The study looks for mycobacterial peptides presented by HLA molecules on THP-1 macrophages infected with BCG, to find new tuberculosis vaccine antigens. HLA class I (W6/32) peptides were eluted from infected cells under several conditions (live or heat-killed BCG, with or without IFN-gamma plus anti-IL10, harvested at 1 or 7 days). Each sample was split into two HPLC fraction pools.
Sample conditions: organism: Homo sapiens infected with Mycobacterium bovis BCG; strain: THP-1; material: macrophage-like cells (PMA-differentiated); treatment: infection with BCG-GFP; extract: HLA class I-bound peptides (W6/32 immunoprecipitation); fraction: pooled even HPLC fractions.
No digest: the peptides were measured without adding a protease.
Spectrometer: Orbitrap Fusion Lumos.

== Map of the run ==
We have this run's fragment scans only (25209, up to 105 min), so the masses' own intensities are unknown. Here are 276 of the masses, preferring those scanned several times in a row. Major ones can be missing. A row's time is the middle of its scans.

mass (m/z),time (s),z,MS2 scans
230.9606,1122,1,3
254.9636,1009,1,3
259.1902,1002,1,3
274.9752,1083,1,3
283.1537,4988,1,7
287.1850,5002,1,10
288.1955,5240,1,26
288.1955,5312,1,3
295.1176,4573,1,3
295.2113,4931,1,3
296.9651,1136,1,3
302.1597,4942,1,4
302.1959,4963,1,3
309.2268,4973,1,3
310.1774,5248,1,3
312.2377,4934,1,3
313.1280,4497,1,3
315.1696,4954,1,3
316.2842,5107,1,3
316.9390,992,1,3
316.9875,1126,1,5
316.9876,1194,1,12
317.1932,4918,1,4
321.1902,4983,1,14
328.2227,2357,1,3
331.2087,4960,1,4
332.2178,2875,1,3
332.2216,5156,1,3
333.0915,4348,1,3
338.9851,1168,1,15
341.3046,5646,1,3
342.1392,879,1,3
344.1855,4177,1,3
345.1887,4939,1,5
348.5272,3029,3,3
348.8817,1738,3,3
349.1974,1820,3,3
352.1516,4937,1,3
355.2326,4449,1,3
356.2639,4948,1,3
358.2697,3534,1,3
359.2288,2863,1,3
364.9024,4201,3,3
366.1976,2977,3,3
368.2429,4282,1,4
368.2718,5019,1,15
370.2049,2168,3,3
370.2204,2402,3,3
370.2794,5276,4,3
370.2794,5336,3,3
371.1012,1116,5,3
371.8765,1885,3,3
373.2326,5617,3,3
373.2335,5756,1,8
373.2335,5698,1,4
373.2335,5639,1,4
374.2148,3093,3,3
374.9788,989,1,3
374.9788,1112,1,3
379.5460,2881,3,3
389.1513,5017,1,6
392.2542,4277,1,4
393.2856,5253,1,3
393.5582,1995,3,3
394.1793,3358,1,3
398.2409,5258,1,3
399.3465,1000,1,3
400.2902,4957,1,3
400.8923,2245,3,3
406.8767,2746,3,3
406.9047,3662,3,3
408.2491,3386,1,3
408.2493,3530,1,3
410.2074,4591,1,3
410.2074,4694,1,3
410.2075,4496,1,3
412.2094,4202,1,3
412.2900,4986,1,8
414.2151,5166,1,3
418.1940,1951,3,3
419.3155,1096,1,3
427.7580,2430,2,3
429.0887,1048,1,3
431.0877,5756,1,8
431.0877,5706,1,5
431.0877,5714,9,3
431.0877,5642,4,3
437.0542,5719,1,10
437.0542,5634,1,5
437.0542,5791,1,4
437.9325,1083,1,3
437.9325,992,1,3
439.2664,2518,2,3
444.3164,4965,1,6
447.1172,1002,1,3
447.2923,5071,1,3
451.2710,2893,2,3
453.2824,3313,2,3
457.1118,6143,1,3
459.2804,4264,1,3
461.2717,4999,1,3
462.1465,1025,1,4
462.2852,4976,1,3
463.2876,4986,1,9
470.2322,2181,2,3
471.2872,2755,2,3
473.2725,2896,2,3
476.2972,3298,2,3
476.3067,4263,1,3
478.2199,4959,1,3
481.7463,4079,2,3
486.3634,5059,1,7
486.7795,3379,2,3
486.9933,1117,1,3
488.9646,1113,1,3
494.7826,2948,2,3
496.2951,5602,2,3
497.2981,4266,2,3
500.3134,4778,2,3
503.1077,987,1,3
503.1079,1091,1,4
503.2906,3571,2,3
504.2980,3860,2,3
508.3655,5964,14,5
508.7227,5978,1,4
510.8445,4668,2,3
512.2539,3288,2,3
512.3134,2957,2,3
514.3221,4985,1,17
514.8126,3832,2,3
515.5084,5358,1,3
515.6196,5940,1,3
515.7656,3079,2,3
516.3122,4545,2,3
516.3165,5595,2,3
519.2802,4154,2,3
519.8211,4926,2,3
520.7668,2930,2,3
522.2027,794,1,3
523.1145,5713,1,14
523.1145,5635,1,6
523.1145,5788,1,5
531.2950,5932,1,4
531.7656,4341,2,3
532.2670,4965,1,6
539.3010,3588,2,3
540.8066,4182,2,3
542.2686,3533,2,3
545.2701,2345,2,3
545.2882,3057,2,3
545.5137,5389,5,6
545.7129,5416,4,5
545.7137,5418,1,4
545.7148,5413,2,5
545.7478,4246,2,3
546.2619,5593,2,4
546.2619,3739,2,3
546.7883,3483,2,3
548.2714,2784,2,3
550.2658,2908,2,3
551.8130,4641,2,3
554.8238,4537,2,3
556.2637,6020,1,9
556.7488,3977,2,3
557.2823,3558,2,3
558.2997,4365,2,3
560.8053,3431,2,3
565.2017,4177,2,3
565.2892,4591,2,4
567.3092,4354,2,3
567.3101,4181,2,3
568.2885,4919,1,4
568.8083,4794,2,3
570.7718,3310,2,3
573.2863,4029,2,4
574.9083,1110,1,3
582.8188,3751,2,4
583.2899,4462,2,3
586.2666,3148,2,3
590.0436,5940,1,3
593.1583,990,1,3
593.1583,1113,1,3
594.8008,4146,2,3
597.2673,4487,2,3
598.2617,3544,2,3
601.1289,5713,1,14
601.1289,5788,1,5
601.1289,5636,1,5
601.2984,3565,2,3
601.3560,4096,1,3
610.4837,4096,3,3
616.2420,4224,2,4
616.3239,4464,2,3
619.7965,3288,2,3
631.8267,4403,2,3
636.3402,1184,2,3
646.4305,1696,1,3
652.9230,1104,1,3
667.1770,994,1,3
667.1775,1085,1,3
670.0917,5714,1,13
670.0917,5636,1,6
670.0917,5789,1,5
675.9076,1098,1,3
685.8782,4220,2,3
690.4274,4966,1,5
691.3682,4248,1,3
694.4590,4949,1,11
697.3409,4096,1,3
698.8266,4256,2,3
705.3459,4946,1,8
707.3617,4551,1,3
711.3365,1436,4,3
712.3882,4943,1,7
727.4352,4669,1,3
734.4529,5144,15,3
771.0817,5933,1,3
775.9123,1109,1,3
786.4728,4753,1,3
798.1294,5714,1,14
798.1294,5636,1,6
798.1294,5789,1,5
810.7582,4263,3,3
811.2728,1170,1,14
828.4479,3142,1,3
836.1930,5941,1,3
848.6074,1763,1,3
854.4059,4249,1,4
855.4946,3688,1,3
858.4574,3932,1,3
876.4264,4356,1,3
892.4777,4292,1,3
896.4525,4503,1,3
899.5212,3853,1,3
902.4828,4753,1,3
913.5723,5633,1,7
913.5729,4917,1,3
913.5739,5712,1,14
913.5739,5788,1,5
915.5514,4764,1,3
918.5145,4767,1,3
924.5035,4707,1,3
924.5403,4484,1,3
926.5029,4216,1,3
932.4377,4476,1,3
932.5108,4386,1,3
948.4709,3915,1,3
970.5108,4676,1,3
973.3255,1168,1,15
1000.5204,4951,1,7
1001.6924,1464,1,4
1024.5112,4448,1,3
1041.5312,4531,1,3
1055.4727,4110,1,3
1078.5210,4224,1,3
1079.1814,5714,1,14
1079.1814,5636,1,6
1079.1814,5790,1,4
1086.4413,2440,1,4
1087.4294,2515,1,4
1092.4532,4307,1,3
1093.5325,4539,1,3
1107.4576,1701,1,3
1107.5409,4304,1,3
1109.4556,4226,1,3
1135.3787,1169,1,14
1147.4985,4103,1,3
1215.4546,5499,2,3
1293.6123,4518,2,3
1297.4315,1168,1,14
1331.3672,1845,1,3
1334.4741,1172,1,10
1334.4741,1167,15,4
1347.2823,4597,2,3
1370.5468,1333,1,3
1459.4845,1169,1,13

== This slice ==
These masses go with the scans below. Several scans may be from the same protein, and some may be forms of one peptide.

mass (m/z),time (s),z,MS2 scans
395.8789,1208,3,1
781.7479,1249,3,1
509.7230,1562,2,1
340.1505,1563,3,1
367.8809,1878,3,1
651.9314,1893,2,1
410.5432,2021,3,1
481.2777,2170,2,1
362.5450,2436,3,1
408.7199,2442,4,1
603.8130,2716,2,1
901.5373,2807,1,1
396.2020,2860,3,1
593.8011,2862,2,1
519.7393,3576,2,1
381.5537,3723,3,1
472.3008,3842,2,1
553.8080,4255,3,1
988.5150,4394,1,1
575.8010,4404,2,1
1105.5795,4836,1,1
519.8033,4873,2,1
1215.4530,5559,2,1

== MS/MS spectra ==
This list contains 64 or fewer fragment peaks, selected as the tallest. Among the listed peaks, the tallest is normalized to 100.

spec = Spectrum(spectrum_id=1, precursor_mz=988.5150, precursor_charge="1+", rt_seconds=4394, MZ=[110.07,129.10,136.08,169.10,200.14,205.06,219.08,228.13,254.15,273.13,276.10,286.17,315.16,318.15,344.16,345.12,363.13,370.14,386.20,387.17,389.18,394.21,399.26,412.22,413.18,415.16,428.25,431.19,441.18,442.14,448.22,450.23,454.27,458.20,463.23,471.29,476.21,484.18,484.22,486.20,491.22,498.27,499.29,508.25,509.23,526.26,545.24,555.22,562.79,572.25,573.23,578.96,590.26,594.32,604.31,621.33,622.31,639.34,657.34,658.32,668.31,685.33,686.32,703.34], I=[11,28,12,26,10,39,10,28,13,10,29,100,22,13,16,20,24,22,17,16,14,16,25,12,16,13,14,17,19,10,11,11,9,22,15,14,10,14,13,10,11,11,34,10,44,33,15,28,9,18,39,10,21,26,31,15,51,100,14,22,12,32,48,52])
Peak annotations: {"205.06": "b2+", "276.10": "b3+", "286.17": "y3+", "315.16": "SLN internal", "363.13": "b4+", "386.20": "ASLN internal", "399.26": "y4+", "412.22": "b5-CH4SO+", "428.25": "SLNL internal", "448.22": "a5+", "458.20": "b5-H2O+", "476.21": "b5+", "572.25": "b6-H2O+", "573.23": "b6-NH3+", "590.26": "b6+", "639.34": "b7-CH4SO+", "685.33": "b7-H2O+", "686.32": "b7-NH3+", "703.34": "b7+"}
Peptide call: GM(+15.99)ASLNLPAV
Assignment confidence: 99%

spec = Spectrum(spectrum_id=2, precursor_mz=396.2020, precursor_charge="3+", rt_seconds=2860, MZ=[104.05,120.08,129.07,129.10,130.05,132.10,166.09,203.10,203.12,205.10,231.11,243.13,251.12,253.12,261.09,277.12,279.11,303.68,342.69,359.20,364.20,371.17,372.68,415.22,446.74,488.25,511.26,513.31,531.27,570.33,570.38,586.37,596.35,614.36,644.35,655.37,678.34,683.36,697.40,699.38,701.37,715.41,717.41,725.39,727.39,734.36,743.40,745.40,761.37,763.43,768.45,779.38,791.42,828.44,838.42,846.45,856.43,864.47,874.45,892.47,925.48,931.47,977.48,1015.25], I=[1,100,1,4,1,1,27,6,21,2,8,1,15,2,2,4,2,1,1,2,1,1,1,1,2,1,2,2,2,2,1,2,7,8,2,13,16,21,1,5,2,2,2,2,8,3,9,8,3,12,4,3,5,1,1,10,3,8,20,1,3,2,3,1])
Peak annotations: {"104.05": "immonium M", "120.08": "immonium F", "166.09": "y1+", "251.12": "a2+", "277.12": "y2-H2O+", "279.11": "b2+", "446.74": "b7++", "511.26": "b8++", "513.31": "KRDL internal", "531.27": "MKRD internal", "678.34": "b5+", "763.43": "a6+", "791.42": "b6+", "864.47": "a7+", "874.45": "b7-H2O+", "892.47": "b7+"}
Peptide call: FMKRDLTEF
Assignment confidence: 98%

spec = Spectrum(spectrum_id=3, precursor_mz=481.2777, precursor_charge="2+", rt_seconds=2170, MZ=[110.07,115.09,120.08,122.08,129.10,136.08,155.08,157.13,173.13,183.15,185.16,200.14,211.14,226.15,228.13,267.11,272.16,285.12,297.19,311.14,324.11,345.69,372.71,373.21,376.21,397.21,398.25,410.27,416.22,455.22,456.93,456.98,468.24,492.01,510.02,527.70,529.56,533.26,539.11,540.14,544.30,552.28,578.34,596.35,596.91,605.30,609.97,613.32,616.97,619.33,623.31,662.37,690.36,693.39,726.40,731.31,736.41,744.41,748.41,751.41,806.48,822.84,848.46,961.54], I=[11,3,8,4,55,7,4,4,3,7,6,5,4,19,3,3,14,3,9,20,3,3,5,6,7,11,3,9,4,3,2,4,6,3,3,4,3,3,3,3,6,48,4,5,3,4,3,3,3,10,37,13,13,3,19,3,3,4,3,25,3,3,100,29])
Peak annotations: {"110.07": "immonium H", "155.08": "PG internal", "183.15": "a2+", "200.14": "KA internal", "211.14": "b2+", "226.15": "PK internal", "267.11": "y2-H2O+", "285.12": "y2+", "297.19": "PKA internal", "376.21": "y7++", "397.21": "PGLE internal", "410.27": "b4+", "416.22": "y8-NH3++", "455.22": "y4+", "552.28": "y5+", "605.30": "y6-H2O+", "623.31": "y6+", "751.41": "y7+", "806.48": "b8+", "848.46": "y8+", "961.54": "precursor+"}
Peptide call: LPKAPGLEH
Assignment confidence: 99%

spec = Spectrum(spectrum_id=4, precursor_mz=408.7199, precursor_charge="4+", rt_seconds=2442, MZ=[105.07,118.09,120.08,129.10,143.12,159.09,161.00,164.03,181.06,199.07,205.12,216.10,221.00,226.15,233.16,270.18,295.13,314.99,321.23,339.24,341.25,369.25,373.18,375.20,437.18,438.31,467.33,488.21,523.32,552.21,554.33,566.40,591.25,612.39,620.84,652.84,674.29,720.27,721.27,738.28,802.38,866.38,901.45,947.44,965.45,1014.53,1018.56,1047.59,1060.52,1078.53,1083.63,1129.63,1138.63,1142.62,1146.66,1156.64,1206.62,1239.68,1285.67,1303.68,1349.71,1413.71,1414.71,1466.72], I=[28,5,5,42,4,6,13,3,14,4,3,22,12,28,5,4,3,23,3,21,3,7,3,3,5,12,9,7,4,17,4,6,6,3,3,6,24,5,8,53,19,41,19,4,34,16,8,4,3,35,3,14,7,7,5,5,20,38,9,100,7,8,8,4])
Peak annotations: {"159.09": "immonium W", "216.10": "SQ internal", "226.15": "PK internal", "339.24": "PKI internal", "341.25": "KIV internal", "373.18": "y3-CH4SO+", "437.18": "y3+", "438.31": "PKIV internal", "488.21": "y4-CH4SO+", "552.21": "y4+", "554.33": "b5+", "566.40": "PKIVK internal", "674.29": "y5-CH4SO+", "720.27": "y5-H2O+", "738.28": "y5+", "802.38": "y6-CH4SO+", "866.38": "y6+", "901.45": "y7-CH4SO+", "947.44": "y7-H2O+", "965.45": "y7+", "1014.53": "y8-CH4SO+", "1060.52": "y8-H2O+", "1078.53": "y8+", "1142.62": "y9-CH4SO+", "1206.62": "y9+", "1239.68": "y10-CH4SO+", "1285.67": "y10-H2O+", "1303.68": "y10+", "1413.71": "y11-H2O+", "1414.71": "y11-NH3+"}
Peptide call: LSQPKIVKWDRDM(+15.99)
Assignment confidence: 99%

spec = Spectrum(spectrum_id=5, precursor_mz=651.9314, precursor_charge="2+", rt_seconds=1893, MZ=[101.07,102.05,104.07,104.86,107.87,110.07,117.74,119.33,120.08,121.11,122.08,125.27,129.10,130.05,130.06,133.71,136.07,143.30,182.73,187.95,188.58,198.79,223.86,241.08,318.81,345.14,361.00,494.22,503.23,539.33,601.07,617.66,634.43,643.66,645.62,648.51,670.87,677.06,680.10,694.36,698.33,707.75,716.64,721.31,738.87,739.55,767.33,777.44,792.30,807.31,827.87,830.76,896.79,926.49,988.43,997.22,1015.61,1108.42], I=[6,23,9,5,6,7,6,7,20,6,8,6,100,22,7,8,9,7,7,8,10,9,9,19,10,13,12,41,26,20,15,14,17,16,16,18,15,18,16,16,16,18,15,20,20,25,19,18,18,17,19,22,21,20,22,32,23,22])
Peak annotations: none
Peptide call: no reliable match

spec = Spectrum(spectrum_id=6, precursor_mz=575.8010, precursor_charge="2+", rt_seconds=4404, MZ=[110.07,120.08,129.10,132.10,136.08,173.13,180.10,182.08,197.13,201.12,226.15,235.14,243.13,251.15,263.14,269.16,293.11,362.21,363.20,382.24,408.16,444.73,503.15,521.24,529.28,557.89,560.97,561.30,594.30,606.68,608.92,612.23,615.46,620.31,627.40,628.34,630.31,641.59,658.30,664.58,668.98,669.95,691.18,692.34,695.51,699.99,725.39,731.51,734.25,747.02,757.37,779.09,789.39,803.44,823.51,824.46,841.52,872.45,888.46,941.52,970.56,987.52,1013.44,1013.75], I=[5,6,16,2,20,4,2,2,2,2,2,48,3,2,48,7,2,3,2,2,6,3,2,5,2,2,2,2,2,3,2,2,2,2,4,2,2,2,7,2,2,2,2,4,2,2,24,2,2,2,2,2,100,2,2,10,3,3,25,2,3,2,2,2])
Peak annotations: {"110.07": "immonium H", "132.10": "y1+", "136.08": "immonium Y", "197.13": "VP internal", "235.14": "a2+", "251.15": "y2-H2O+", "263.14": "b2+", "269.16": "y2+", "362.21": "b3+", "382.24": "y3+", "408.16": "PYM(+15.99) internal", "444.73": "y7++", "521.24": "PYM(+15.99)I internal", "529.28": "y4+", "628.34": "y5-CH4SO+", "658.30": "PYM(+15.99)IH internal", "692.34": "y5+", "725.39": "y6-CH4SO+", "789.39": "y6+", "824.46": "y7-CH4SO+", "888.46": "y7+", "987.52": "y8+"}
Peptide call: YVVPYM(+15.99)IHL
Assignment confidence: 99%

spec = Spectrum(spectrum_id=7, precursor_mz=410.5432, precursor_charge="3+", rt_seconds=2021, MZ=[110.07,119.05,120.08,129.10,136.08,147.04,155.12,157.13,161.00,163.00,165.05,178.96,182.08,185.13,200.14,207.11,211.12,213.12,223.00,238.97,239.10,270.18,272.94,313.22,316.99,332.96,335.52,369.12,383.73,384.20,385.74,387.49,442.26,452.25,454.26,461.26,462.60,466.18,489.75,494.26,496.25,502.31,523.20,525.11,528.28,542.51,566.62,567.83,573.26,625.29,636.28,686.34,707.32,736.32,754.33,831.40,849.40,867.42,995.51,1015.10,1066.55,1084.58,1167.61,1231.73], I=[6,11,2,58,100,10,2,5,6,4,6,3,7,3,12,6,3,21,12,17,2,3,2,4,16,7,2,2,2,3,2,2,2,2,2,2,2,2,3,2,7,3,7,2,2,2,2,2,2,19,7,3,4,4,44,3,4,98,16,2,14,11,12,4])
Peak annotations: {"136.08": "immonium Y", "182.08": "y1+", "200.14": "AK internal", "207.11": "a2+", "239.10": "y2+", "313.22": "AKL internal", "442.26": "AKLE internal", "489.75": "y8-NH3++", "496.25": "y4+", "528.28": "LEER internal", "625.29": "y5+", "736.32": "y6-H2O+", "754.33": "y6+", "849.40": "y7-H2O+", "867.42": "y7+", "995.51": "y8+", "1066.55": "y9+"}
Peptide call: YAKLEERTGY
Assignment confidence: 99%

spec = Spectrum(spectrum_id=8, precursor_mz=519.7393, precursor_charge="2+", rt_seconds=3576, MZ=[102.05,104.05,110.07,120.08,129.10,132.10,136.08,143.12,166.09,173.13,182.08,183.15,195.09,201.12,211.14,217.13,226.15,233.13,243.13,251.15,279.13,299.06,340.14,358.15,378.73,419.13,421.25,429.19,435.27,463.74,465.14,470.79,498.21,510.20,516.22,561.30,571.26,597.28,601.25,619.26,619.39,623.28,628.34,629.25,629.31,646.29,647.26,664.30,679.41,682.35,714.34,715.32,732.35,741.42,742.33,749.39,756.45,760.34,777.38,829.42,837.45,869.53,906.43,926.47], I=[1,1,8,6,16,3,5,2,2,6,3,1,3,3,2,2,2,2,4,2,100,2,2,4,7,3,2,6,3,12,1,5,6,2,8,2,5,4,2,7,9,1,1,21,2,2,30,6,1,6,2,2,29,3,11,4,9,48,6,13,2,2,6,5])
Peak annotations: {"104.05": "immonium M", "110.07": "immonium H", "136.08": "immonium Y", "182.08": "y1+", "183.15": "LP-CO internal", "195.09": "b2+", "211.14": "LP internal", "279.13": "y2+", "340.14": "b3-H2O+", "358.15": "b3+", "429.19": "b4+", "498.21": "b5-H2O+", "516.22": "b5+", "619.26": "a6+", "629.25": "b6-H2O+", "647.26": "b6+", "732.35": "a7+", "742.33": "b7-H2O+", "760.34": "b7+"}
Peptide call: HGYASMLPY
Assignment confidence: 99%

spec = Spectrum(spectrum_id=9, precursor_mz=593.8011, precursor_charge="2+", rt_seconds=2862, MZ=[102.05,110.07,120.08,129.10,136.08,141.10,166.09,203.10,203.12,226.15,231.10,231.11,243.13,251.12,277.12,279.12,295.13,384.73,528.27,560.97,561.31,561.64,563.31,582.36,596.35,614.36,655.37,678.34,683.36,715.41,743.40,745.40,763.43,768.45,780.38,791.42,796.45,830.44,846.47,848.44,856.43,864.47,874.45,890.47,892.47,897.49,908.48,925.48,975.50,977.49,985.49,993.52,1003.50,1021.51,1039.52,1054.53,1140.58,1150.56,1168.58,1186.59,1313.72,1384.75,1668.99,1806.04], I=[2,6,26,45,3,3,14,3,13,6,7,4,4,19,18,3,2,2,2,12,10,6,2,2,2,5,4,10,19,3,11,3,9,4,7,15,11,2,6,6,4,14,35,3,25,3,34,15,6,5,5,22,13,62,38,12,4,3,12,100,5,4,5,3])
The same neutral mass as scan 2, in a different charge state and at about the same time. The peaks in common include that scan's b2+, b5+, b6+, b7+ and y1+.
Peak annotations: {"102.05": "immonium E", "120.08": "immonium F", "166.09": "y1+", "203.10": "TE-CO internal", "231.10": "TE internal", "251.12": "a2+", "277.12": "y2-H2O+", "279.12": "b2+", "295.13": "y2+", "563.31": "b4+", "678.34": "b5+", "763.43": "a6+", "780.38": "y6+", "791.42": "b6+", "864.47": "a7+", "874.45": "b7-H2O+", "890.47": "y7-H2O+", "892.47": "b7+", "908.48": "y7+", "993.52": "a8+", "1003.50": "b8-H2O+", "1021.51": "b8+", "1039.52": "y8+", "1186.59": "precursor+"}
Peptide call: FMKRDLTEF
Assignment confidence: 99%

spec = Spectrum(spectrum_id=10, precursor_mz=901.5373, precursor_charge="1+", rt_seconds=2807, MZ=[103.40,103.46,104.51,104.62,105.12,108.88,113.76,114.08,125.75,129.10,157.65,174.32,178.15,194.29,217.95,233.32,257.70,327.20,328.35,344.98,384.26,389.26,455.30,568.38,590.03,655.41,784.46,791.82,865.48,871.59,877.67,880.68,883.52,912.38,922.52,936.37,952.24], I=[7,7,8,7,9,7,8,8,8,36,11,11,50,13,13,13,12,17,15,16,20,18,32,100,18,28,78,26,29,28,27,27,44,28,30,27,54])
Peak annotations: {"327.20": "LAAA internal", "384.26": "b4+", "455.30": "b5+", "568.38": "b6+", "655.41": "b7+", "784.46": "b8+", "883.52": "precursor-H2O+"}
Peptide call: KLAAAISEV
Assignment confidence: 95%

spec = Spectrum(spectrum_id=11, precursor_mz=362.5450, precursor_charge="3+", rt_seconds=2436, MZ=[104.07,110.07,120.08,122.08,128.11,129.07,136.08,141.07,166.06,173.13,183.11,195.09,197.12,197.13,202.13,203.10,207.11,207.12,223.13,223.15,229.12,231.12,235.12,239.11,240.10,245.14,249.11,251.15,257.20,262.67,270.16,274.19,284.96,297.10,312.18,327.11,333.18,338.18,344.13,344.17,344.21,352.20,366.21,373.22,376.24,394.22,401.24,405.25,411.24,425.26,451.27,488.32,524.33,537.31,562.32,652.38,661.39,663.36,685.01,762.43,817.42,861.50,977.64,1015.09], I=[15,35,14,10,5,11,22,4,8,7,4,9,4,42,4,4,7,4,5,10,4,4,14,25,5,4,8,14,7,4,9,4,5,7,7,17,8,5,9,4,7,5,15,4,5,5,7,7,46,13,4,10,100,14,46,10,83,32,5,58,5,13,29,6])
Peak annotations: {"110.07": "immonium H", "197.13": "a2+", "207.11": "b2-H2O+", "223.15": "HL-CO internal", "239.11": "TH internal", "251.15": "HL internal", "262.67": "y4++", "274.19": "y2+", "338.18": "VTH internal", "352.20": "THL internal", "394.22": "y3-NH3+", "411.24": "y3+", "451.27": "LVTH internal", "524.33": "y4+", "661.39": "y5+", "762.43": "y6+", "861.50": "y7+"}
Peptide call: (-17.03)-QLVTHLHRV
Assignment confidence: 99%

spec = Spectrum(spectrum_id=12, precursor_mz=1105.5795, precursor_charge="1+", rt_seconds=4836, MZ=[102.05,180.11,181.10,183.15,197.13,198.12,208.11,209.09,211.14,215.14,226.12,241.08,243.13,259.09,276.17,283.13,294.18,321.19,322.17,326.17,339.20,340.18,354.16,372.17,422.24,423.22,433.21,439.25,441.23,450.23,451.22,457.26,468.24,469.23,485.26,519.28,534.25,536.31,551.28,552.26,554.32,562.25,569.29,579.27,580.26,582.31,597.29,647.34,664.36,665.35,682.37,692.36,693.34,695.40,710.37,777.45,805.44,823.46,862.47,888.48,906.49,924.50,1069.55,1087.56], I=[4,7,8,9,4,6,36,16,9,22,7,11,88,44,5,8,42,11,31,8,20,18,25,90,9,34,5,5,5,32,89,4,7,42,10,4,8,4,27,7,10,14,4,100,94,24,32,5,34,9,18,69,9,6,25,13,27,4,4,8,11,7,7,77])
Peak annotations: {"102.05": "immonium E", "183.15": "PL-CO internal", "197.13": "IT-H2O internal", "198.12": "a2+", "211.14": "PL internal", "215.14": "IT internal", "226.12": "b2+", "241.08": "EE-H2O internal", "243.13": "LE internal", "259.09": "EE internal", "283.13": "y2+", "322.17": "PLE-H2O internal", "339.20": "b3+", "340.18": "PLE internal", "354.16": "LEE-H2O internal", "372.17": "LEE internal", "450.23": "b4-H2O+", "451.22": "b4-NH3+", "457.26": "EIIT internal", "468.24": "b4+", "469.23": "PLEE internal", "485.26": "LEEI internal", "569.29": "a5+", "579.27": "b5-H2O+", "580.26": "b5-NH3+", "582.31": "PLEEI internal", "597.29": "b5+", "682.37": "a6+", "692.36": "b6-H2O+", "693.34": "b6-NH3+", "695.40": "PLEEII internal", "710.37": "b6+", "805.44": "b7-H2O+", "823.46": "b7+", "906.49": "b8-H2O+", "924.50": "b8+", "1087.56": "precursor-H2O+"}
Peptide call: QPLEEIITY
Assignment confidence: 99%

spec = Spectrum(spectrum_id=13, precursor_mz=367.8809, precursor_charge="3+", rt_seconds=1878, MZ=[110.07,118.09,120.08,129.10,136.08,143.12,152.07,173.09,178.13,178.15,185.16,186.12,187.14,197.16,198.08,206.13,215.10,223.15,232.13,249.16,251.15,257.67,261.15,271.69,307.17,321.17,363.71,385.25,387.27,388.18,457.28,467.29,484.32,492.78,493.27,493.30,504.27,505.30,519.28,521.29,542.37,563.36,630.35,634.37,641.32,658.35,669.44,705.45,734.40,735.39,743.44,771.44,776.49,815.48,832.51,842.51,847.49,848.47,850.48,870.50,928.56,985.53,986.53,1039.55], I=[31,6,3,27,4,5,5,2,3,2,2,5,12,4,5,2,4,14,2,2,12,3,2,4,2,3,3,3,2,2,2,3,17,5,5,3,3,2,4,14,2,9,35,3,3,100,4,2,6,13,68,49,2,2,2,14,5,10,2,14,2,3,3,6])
Peak annotations: {"110.07": "immonium H", "118.09": "y1+", "215.10": "y2-NH3+", "223.15": "a2+", "232.13": "y2+", "251.15": "b2+", "261.15": "b4++", "321.17": "b5-NH3++", "492.78": "b8++", "504.27": "b4-NH3+", "521.29": "b4+", "630.35": "a5+", "641.32": "b5-NH3+", "658.35": "b5+", "743.44": "a6+", "771.44": "b6+", "842.51": "a7+", "870.50": "b7+"}
Peptide call: HLNRHLVNV
Assignment confidence: 99%

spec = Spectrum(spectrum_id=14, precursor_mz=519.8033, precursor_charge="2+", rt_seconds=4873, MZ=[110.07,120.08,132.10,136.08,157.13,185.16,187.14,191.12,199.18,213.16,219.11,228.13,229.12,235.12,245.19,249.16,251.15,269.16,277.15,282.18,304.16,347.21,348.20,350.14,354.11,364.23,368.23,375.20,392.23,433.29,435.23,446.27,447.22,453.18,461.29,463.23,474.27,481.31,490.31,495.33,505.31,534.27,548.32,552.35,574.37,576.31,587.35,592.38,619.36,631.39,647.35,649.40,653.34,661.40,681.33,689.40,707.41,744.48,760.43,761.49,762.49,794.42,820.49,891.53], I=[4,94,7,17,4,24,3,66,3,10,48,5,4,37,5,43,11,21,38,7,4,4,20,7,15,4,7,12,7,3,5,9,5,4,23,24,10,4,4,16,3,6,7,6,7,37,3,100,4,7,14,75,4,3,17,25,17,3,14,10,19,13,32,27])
Peak annotations: {"110.07": "immonium H", "120.08": "immonium F", "132.10": "y1+", "191.12": "a2+", "219.11": "b2+", "229.12": "ID internal", "235.12": "PH internal", "245.19": "y2+", "251.15": "HL internal", "348.20": "PHL internal", "350.14": "DPH internal", "364.23": "HLL internal", "447.22": "b4+", "461.29": "PHLL internal", "463.23": "IDPH internal", "495.33": "y4+", "592.38": "y5+", "653.34": "a6+", "681.33": "b6+", "689.40": "y6-H2O+", "707.41": "y6+", "794.42": "b7+", "820.49": "y7+", "891.53": "y8+"}
Peptide call: FAIDPHLLL
Assignment confidence: 99%

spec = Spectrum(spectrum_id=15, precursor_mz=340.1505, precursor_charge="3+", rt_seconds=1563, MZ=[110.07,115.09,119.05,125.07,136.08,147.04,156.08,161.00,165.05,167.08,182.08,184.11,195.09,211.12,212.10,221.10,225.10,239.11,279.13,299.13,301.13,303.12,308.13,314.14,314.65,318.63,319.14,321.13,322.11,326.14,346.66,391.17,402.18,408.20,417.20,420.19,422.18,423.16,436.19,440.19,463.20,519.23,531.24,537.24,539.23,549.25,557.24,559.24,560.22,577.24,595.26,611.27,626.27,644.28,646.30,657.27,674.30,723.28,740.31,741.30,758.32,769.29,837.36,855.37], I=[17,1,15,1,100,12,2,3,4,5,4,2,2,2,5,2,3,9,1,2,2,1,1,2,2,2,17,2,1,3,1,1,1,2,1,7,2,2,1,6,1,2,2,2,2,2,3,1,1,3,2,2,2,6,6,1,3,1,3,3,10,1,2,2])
Peak annotations: {"110.07": "immonium H", "136.08": "immonium Y", "182.08": "y1+", "184.11": "PN-CO internal", "211.12": "HT-CO internal", "212.10": "PN internal", "221.10": "HT-H2O internal", "225.10": "SH internal", "239.11": "HT internal", "279.13": "y4++", "299.13": "PNS internal", "301.13": "y2-H2O+", "308.13": "SHT-H2O internal", "319.14": "y2+", "326.14": "SHT internal", "402.18": "y3-H2O+", "420.19": "y3+", "436.19": "PNSH internal", "440.19": "NSHT internal", "463.20": "SHTH internal", "537.24": "PNSHT internal", "539.23": "y4-H2O+", "557.24": "y4+", "626.27": "y5-H2O+", "644.28": "y5+", "674.30": "PNSHTH internal", "740.31": "y6-H2O+", "741.30": "y6-NH3+", "758.32": "y6+", "837.36": "b7+", "855.37": "y7+"}
Peptide call: YPNSHTHY
Assignment confidence: 99%

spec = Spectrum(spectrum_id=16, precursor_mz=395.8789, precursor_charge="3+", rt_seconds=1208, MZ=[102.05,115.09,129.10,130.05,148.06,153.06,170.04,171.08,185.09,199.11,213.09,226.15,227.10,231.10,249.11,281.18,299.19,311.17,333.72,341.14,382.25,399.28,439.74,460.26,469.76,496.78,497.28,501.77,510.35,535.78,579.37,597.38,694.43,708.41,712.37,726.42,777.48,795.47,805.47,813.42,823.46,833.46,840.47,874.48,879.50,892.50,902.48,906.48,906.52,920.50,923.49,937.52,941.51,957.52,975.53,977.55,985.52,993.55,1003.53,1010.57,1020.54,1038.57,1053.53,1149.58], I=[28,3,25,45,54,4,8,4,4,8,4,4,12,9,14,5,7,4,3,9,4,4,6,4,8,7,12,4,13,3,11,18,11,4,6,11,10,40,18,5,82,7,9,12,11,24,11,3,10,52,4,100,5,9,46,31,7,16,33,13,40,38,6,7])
Peak annotations: {"102.05": "immonium E", "130.05": "y1-H2O+", "148.06": "y1+", "185.09": "SP internal", "199.11": "PE-CO internal", "226.15": "b2+", "227.10": "PE internal", "231.10": "y2-H2O+", "249.11": "y2+", "299.19": "b5++", "341.14": "PEN internal", "382.25": "b3+", "460.26": "b8-H2O++", "510.35": "b4+", "535.78": "y9-H2O++", "579.37": "b5-H2O+", "597.38": "b5+", "694.43": "b6+", "805.47": "b7-H2O+", "937.52": "b8+", "1010.57": "a9+", "1038.57": "b9+"}
Peptide call: PKRKSPENTE
Assignment confidence: 99%

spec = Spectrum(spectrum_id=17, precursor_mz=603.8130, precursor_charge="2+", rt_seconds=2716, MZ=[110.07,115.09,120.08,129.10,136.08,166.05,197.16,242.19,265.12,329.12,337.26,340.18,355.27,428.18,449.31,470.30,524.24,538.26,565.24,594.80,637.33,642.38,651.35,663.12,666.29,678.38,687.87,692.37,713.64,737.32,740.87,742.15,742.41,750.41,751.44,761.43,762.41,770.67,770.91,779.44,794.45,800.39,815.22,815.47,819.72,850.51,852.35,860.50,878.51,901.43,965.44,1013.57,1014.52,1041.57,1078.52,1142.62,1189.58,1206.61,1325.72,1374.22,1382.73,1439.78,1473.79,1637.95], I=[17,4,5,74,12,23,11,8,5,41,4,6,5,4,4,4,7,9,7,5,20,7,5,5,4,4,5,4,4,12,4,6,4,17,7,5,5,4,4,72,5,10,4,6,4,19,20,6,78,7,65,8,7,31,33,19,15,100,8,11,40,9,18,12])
Peak annotations: {"110.07": "immonium H", "136.08": "immonium Y", "166.05": "y1+", "242.19": "b2+", "265.12": "y2-CH4SO+", "329.12": "y2+", "337.26": "b3-H2O+", "355.27": "b3+", "428.18": "y3+", "470.30": "b4+", "565.24": "y4+", "594.80": "precursor-H2O++", "642.38": "b6+", "666.29": "y5+", "737.32": "y6+", "751.44": "a7+", "761.43": "b7-H2O+", "762.41": "b7-NH3+", "779.44": "b7+", "850.51": "a8+", "852.35": "y7+", "860.50": "b8-H2O+", "878.51": "b8+", "901.43": "y8-CH4SO+", "965.44": "y8+", "1013.57": "a9+", "1014.52": "y9-CH4SO+", "1041.57": "b9+", "1078.52": "y9+", "1206.61": "precursor+"}
Peptide call: KLLDATHVYM(+15.99)
Assignment confidence: 99%

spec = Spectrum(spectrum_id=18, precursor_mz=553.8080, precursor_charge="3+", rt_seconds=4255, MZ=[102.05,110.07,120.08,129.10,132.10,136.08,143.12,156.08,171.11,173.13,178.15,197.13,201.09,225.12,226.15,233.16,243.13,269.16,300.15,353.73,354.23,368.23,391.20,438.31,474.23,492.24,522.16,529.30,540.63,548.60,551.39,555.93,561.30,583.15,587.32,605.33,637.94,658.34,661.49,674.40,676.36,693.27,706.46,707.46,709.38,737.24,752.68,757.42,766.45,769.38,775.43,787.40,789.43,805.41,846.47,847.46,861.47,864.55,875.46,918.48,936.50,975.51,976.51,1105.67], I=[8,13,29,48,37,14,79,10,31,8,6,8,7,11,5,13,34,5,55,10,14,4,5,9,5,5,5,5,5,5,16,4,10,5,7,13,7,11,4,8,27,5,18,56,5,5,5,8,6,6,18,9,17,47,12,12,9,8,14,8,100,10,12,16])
Peak annotations: none
Peptide call: unknown

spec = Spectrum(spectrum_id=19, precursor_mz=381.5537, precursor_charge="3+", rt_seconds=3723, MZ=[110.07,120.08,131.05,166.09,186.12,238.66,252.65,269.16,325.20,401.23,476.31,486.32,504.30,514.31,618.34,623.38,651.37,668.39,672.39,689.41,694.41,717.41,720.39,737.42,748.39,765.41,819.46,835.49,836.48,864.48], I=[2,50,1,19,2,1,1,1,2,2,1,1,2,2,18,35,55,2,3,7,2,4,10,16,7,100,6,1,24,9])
Peak annotations: {"110.07": "immonium H", "120.08": "immonium F", "166.09": "y1+", "401.23": "b3+", "486.32": "a4+", "504.30": "PRLH internal", "514.31": "b4+", "618.34": "PRLHN internal", "623.38": "a5+", "651.37": "b5+", "717.41": "PRLHNV internal", "737.42": "a6+", "748.39": "b6-NH3+", "765.41": "b6+", "836.48": "a7+", "864.48": "b7+"}
Peptide call: FPRLHNVLF
Assignment confidence: 99%

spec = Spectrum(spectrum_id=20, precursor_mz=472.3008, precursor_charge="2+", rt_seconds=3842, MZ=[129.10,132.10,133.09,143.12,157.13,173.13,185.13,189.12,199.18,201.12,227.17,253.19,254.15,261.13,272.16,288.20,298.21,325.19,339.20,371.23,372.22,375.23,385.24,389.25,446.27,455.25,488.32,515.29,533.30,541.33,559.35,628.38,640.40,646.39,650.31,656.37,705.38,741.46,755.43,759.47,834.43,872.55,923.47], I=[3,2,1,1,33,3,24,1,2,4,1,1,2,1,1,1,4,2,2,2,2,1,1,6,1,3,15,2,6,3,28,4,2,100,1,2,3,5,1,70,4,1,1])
Peak annotations: {"132.10": "y1+", "157.13": "a2+", "173.13": "LS-CO internal", "185.13": "b2+", "199.18": "LL-CO internal", "201.12": "LS internal", "227.17": "LL internal", "254.15": "LSA-H2O internal", "272.16": "LSA internal", "288.20": "y2+", "298.21": "b3+", "371.23": "y7-H2O++", "372.22": "y3-NH3+", "385.24": "b4+", "389.25": "y3+", "488.32": "y4+", "559.35": "y5+", "628.38": "y6-H2O+", "646.39": "y6+", "741.46": "y7-H2O+", "759.47": "y7+", "872.55": "y8+"}
Peptide call: ALLSAVTRL
Assignment confidence: 99%

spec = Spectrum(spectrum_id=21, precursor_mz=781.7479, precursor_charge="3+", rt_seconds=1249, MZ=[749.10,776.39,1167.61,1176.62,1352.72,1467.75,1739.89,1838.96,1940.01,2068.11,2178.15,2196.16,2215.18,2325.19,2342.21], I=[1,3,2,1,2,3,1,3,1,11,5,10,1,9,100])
Peak annotations: {"1167.61": "b10+", "1176.62": "y11+", "1352.72": "b12+", "1467.75": "b13+", "1739.89": "b16+", "1838.96": "b17+", "1940.01": "b18+", "2068.11": "b19+", "2178.15": "b20-H2O+", "2196.16": "b20+"}
Peptide call: PKRKSPENTEGKDGSKVTKQE
Assignment confidence: 90%

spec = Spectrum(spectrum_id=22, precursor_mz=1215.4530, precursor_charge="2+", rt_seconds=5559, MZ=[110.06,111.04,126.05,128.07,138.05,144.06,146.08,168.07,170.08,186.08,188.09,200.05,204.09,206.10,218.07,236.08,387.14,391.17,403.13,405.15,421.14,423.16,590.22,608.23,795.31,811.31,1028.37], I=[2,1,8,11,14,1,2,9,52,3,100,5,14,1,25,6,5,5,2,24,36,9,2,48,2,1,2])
Peak annotations: none
Peptide call: no confident match

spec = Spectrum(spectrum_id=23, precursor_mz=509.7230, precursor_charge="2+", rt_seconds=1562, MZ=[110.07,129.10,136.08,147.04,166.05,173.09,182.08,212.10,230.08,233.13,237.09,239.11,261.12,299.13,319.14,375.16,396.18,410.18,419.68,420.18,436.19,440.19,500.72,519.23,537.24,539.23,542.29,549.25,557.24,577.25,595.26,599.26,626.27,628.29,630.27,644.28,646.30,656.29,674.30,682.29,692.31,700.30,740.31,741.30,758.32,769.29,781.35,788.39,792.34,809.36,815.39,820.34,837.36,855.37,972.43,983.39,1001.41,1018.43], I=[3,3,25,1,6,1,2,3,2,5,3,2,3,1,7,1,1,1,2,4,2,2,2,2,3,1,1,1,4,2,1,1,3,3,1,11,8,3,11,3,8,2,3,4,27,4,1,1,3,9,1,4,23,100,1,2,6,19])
Same neutral mass as scan 15, in a different charge state and at about the same time. The peaks in common include that scan's b7+, y1+, y2+, y3+, y4+, y5+, y6+ and y7+.
Peak annotations: {"110.07": "immonium H", "136.08": "immonium Y", "182.08": "y1+", "212.10": "PN internal", "233.13": "a2+", "239.11": "HT internal", "261.12": "b2+", "299.13": "PNS internal", "319.14": "y2+", "375.16": "b3+", "410.18": "b7-H2O++", "419.68": "y7-NH3++", "420.18": "y3+", "436.19": "PNSH internal", "440.19": "NSHT internal", "500.72": "precursor-H2O++", "537.24": "PNSHT internal", "539.23": "y4-H2O+", "557.24": "y4+", "599.26": "b5+", "626.27": "y5-H2O+", "644.28": "y5+", "674.30": "PNSHTH internal", "682.29": "b6-H2O+", "700.30": "b6+", "740.31": "y6-H2O+", "741.30": "y6-NH3+", "758.32": "y6+", "809.36": "a7+", "820.34": "b7-NH3+", "837.36": "b7+", "855.37": "y7+", "1018.43": "precursor+"}
Peptide call: YPNSHTHY
Assignment confidence: 99%

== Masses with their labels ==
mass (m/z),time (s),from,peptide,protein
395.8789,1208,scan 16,PKRKSPENTE,HMGN3
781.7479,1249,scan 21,PKRKSPENTEGKDGSKVTKQE,HMGN3
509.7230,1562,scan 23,YPNSHTHY,CNOT1
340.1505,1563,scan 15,YPNSHTHY,CNOT1
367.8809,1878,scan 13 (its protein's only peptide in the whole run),HLNRHLVNV,REST (rests on one peptide)
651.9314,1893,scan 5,unknown,-
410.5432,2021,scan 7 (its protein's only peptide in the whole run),YAKLEERTGY,ZRANB2 (rests on one peptide)
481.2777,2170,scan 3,LPKAPGLEH,BHLHE40
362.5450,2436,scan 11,(-17.03)-QLVTHLHRV,BHLHE40
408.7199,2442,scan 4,LSQPKIVKWDRDM(+15.99),B2M
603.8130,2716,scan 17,KLLDATHVYM(+15.99),SLC16A3
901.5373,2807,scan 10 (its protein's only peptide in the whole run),KLAAAISEV,CAST (rests on one peptide)
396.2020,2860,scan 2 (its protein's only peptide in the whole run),FMKRDLTEF,BSDC1 (rests on one peptide)
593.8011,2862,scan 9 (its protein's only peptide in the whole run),FMKRDLTEF,BSDC1 (rests on one peptide)
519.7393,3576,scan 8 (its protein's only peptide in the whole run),HGYASMLPY,MXD1 (rests on one peptide)
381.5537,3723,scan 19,FPRLHNVLF,URB2
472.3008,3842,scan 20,ALLSAVTRL,CTNNA1 (or a close relative)
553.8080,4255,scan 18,unknown,-
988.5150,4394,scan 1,GM(+15.99)ASLNLPAV,CTNNA1
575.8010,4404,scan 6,YVVPYM(+15.99)IHL,PDS5A
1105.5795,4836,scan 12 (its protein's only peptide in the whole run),QPLEEIITY,PTGES2 (rests on one peptide)
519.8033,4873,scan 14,FAIDPHLLL,PDS5A
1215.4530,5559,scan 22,unknown,-

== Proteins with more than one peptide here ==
- Scans 1 and 20: 2 peptides of Catenin alpha-1 (CTNNA1, P35221, Homo sapiens). These scans cover residues 130-138 and 848-857 of its 906 residues. 1 of the peptides could also come from a close relative.
- Scans 3 and 11: 2 peptides of Class E basic helix-loop-helix protein 40 (BHLHE40, O14503, Homo sapiens). These scans cover residues 14-22 and 170-178 of its 412 residues.
- Scans 6 and 14: 2 peptides of Sister chromatid cohesion protein PDS5 homolog A (PDS5A, Q29RF7, Homo sapiens). These scans cover residues 273-281 and 1000-1008 of its 1337 residues.
- Scans 16 and 21: 2 peptides of High mobility group nucleosome-binding domain-containing protein 3 (HMGN3, Q15651, Homo sapiens). These scans cover residues 2-22 of its 99 residues.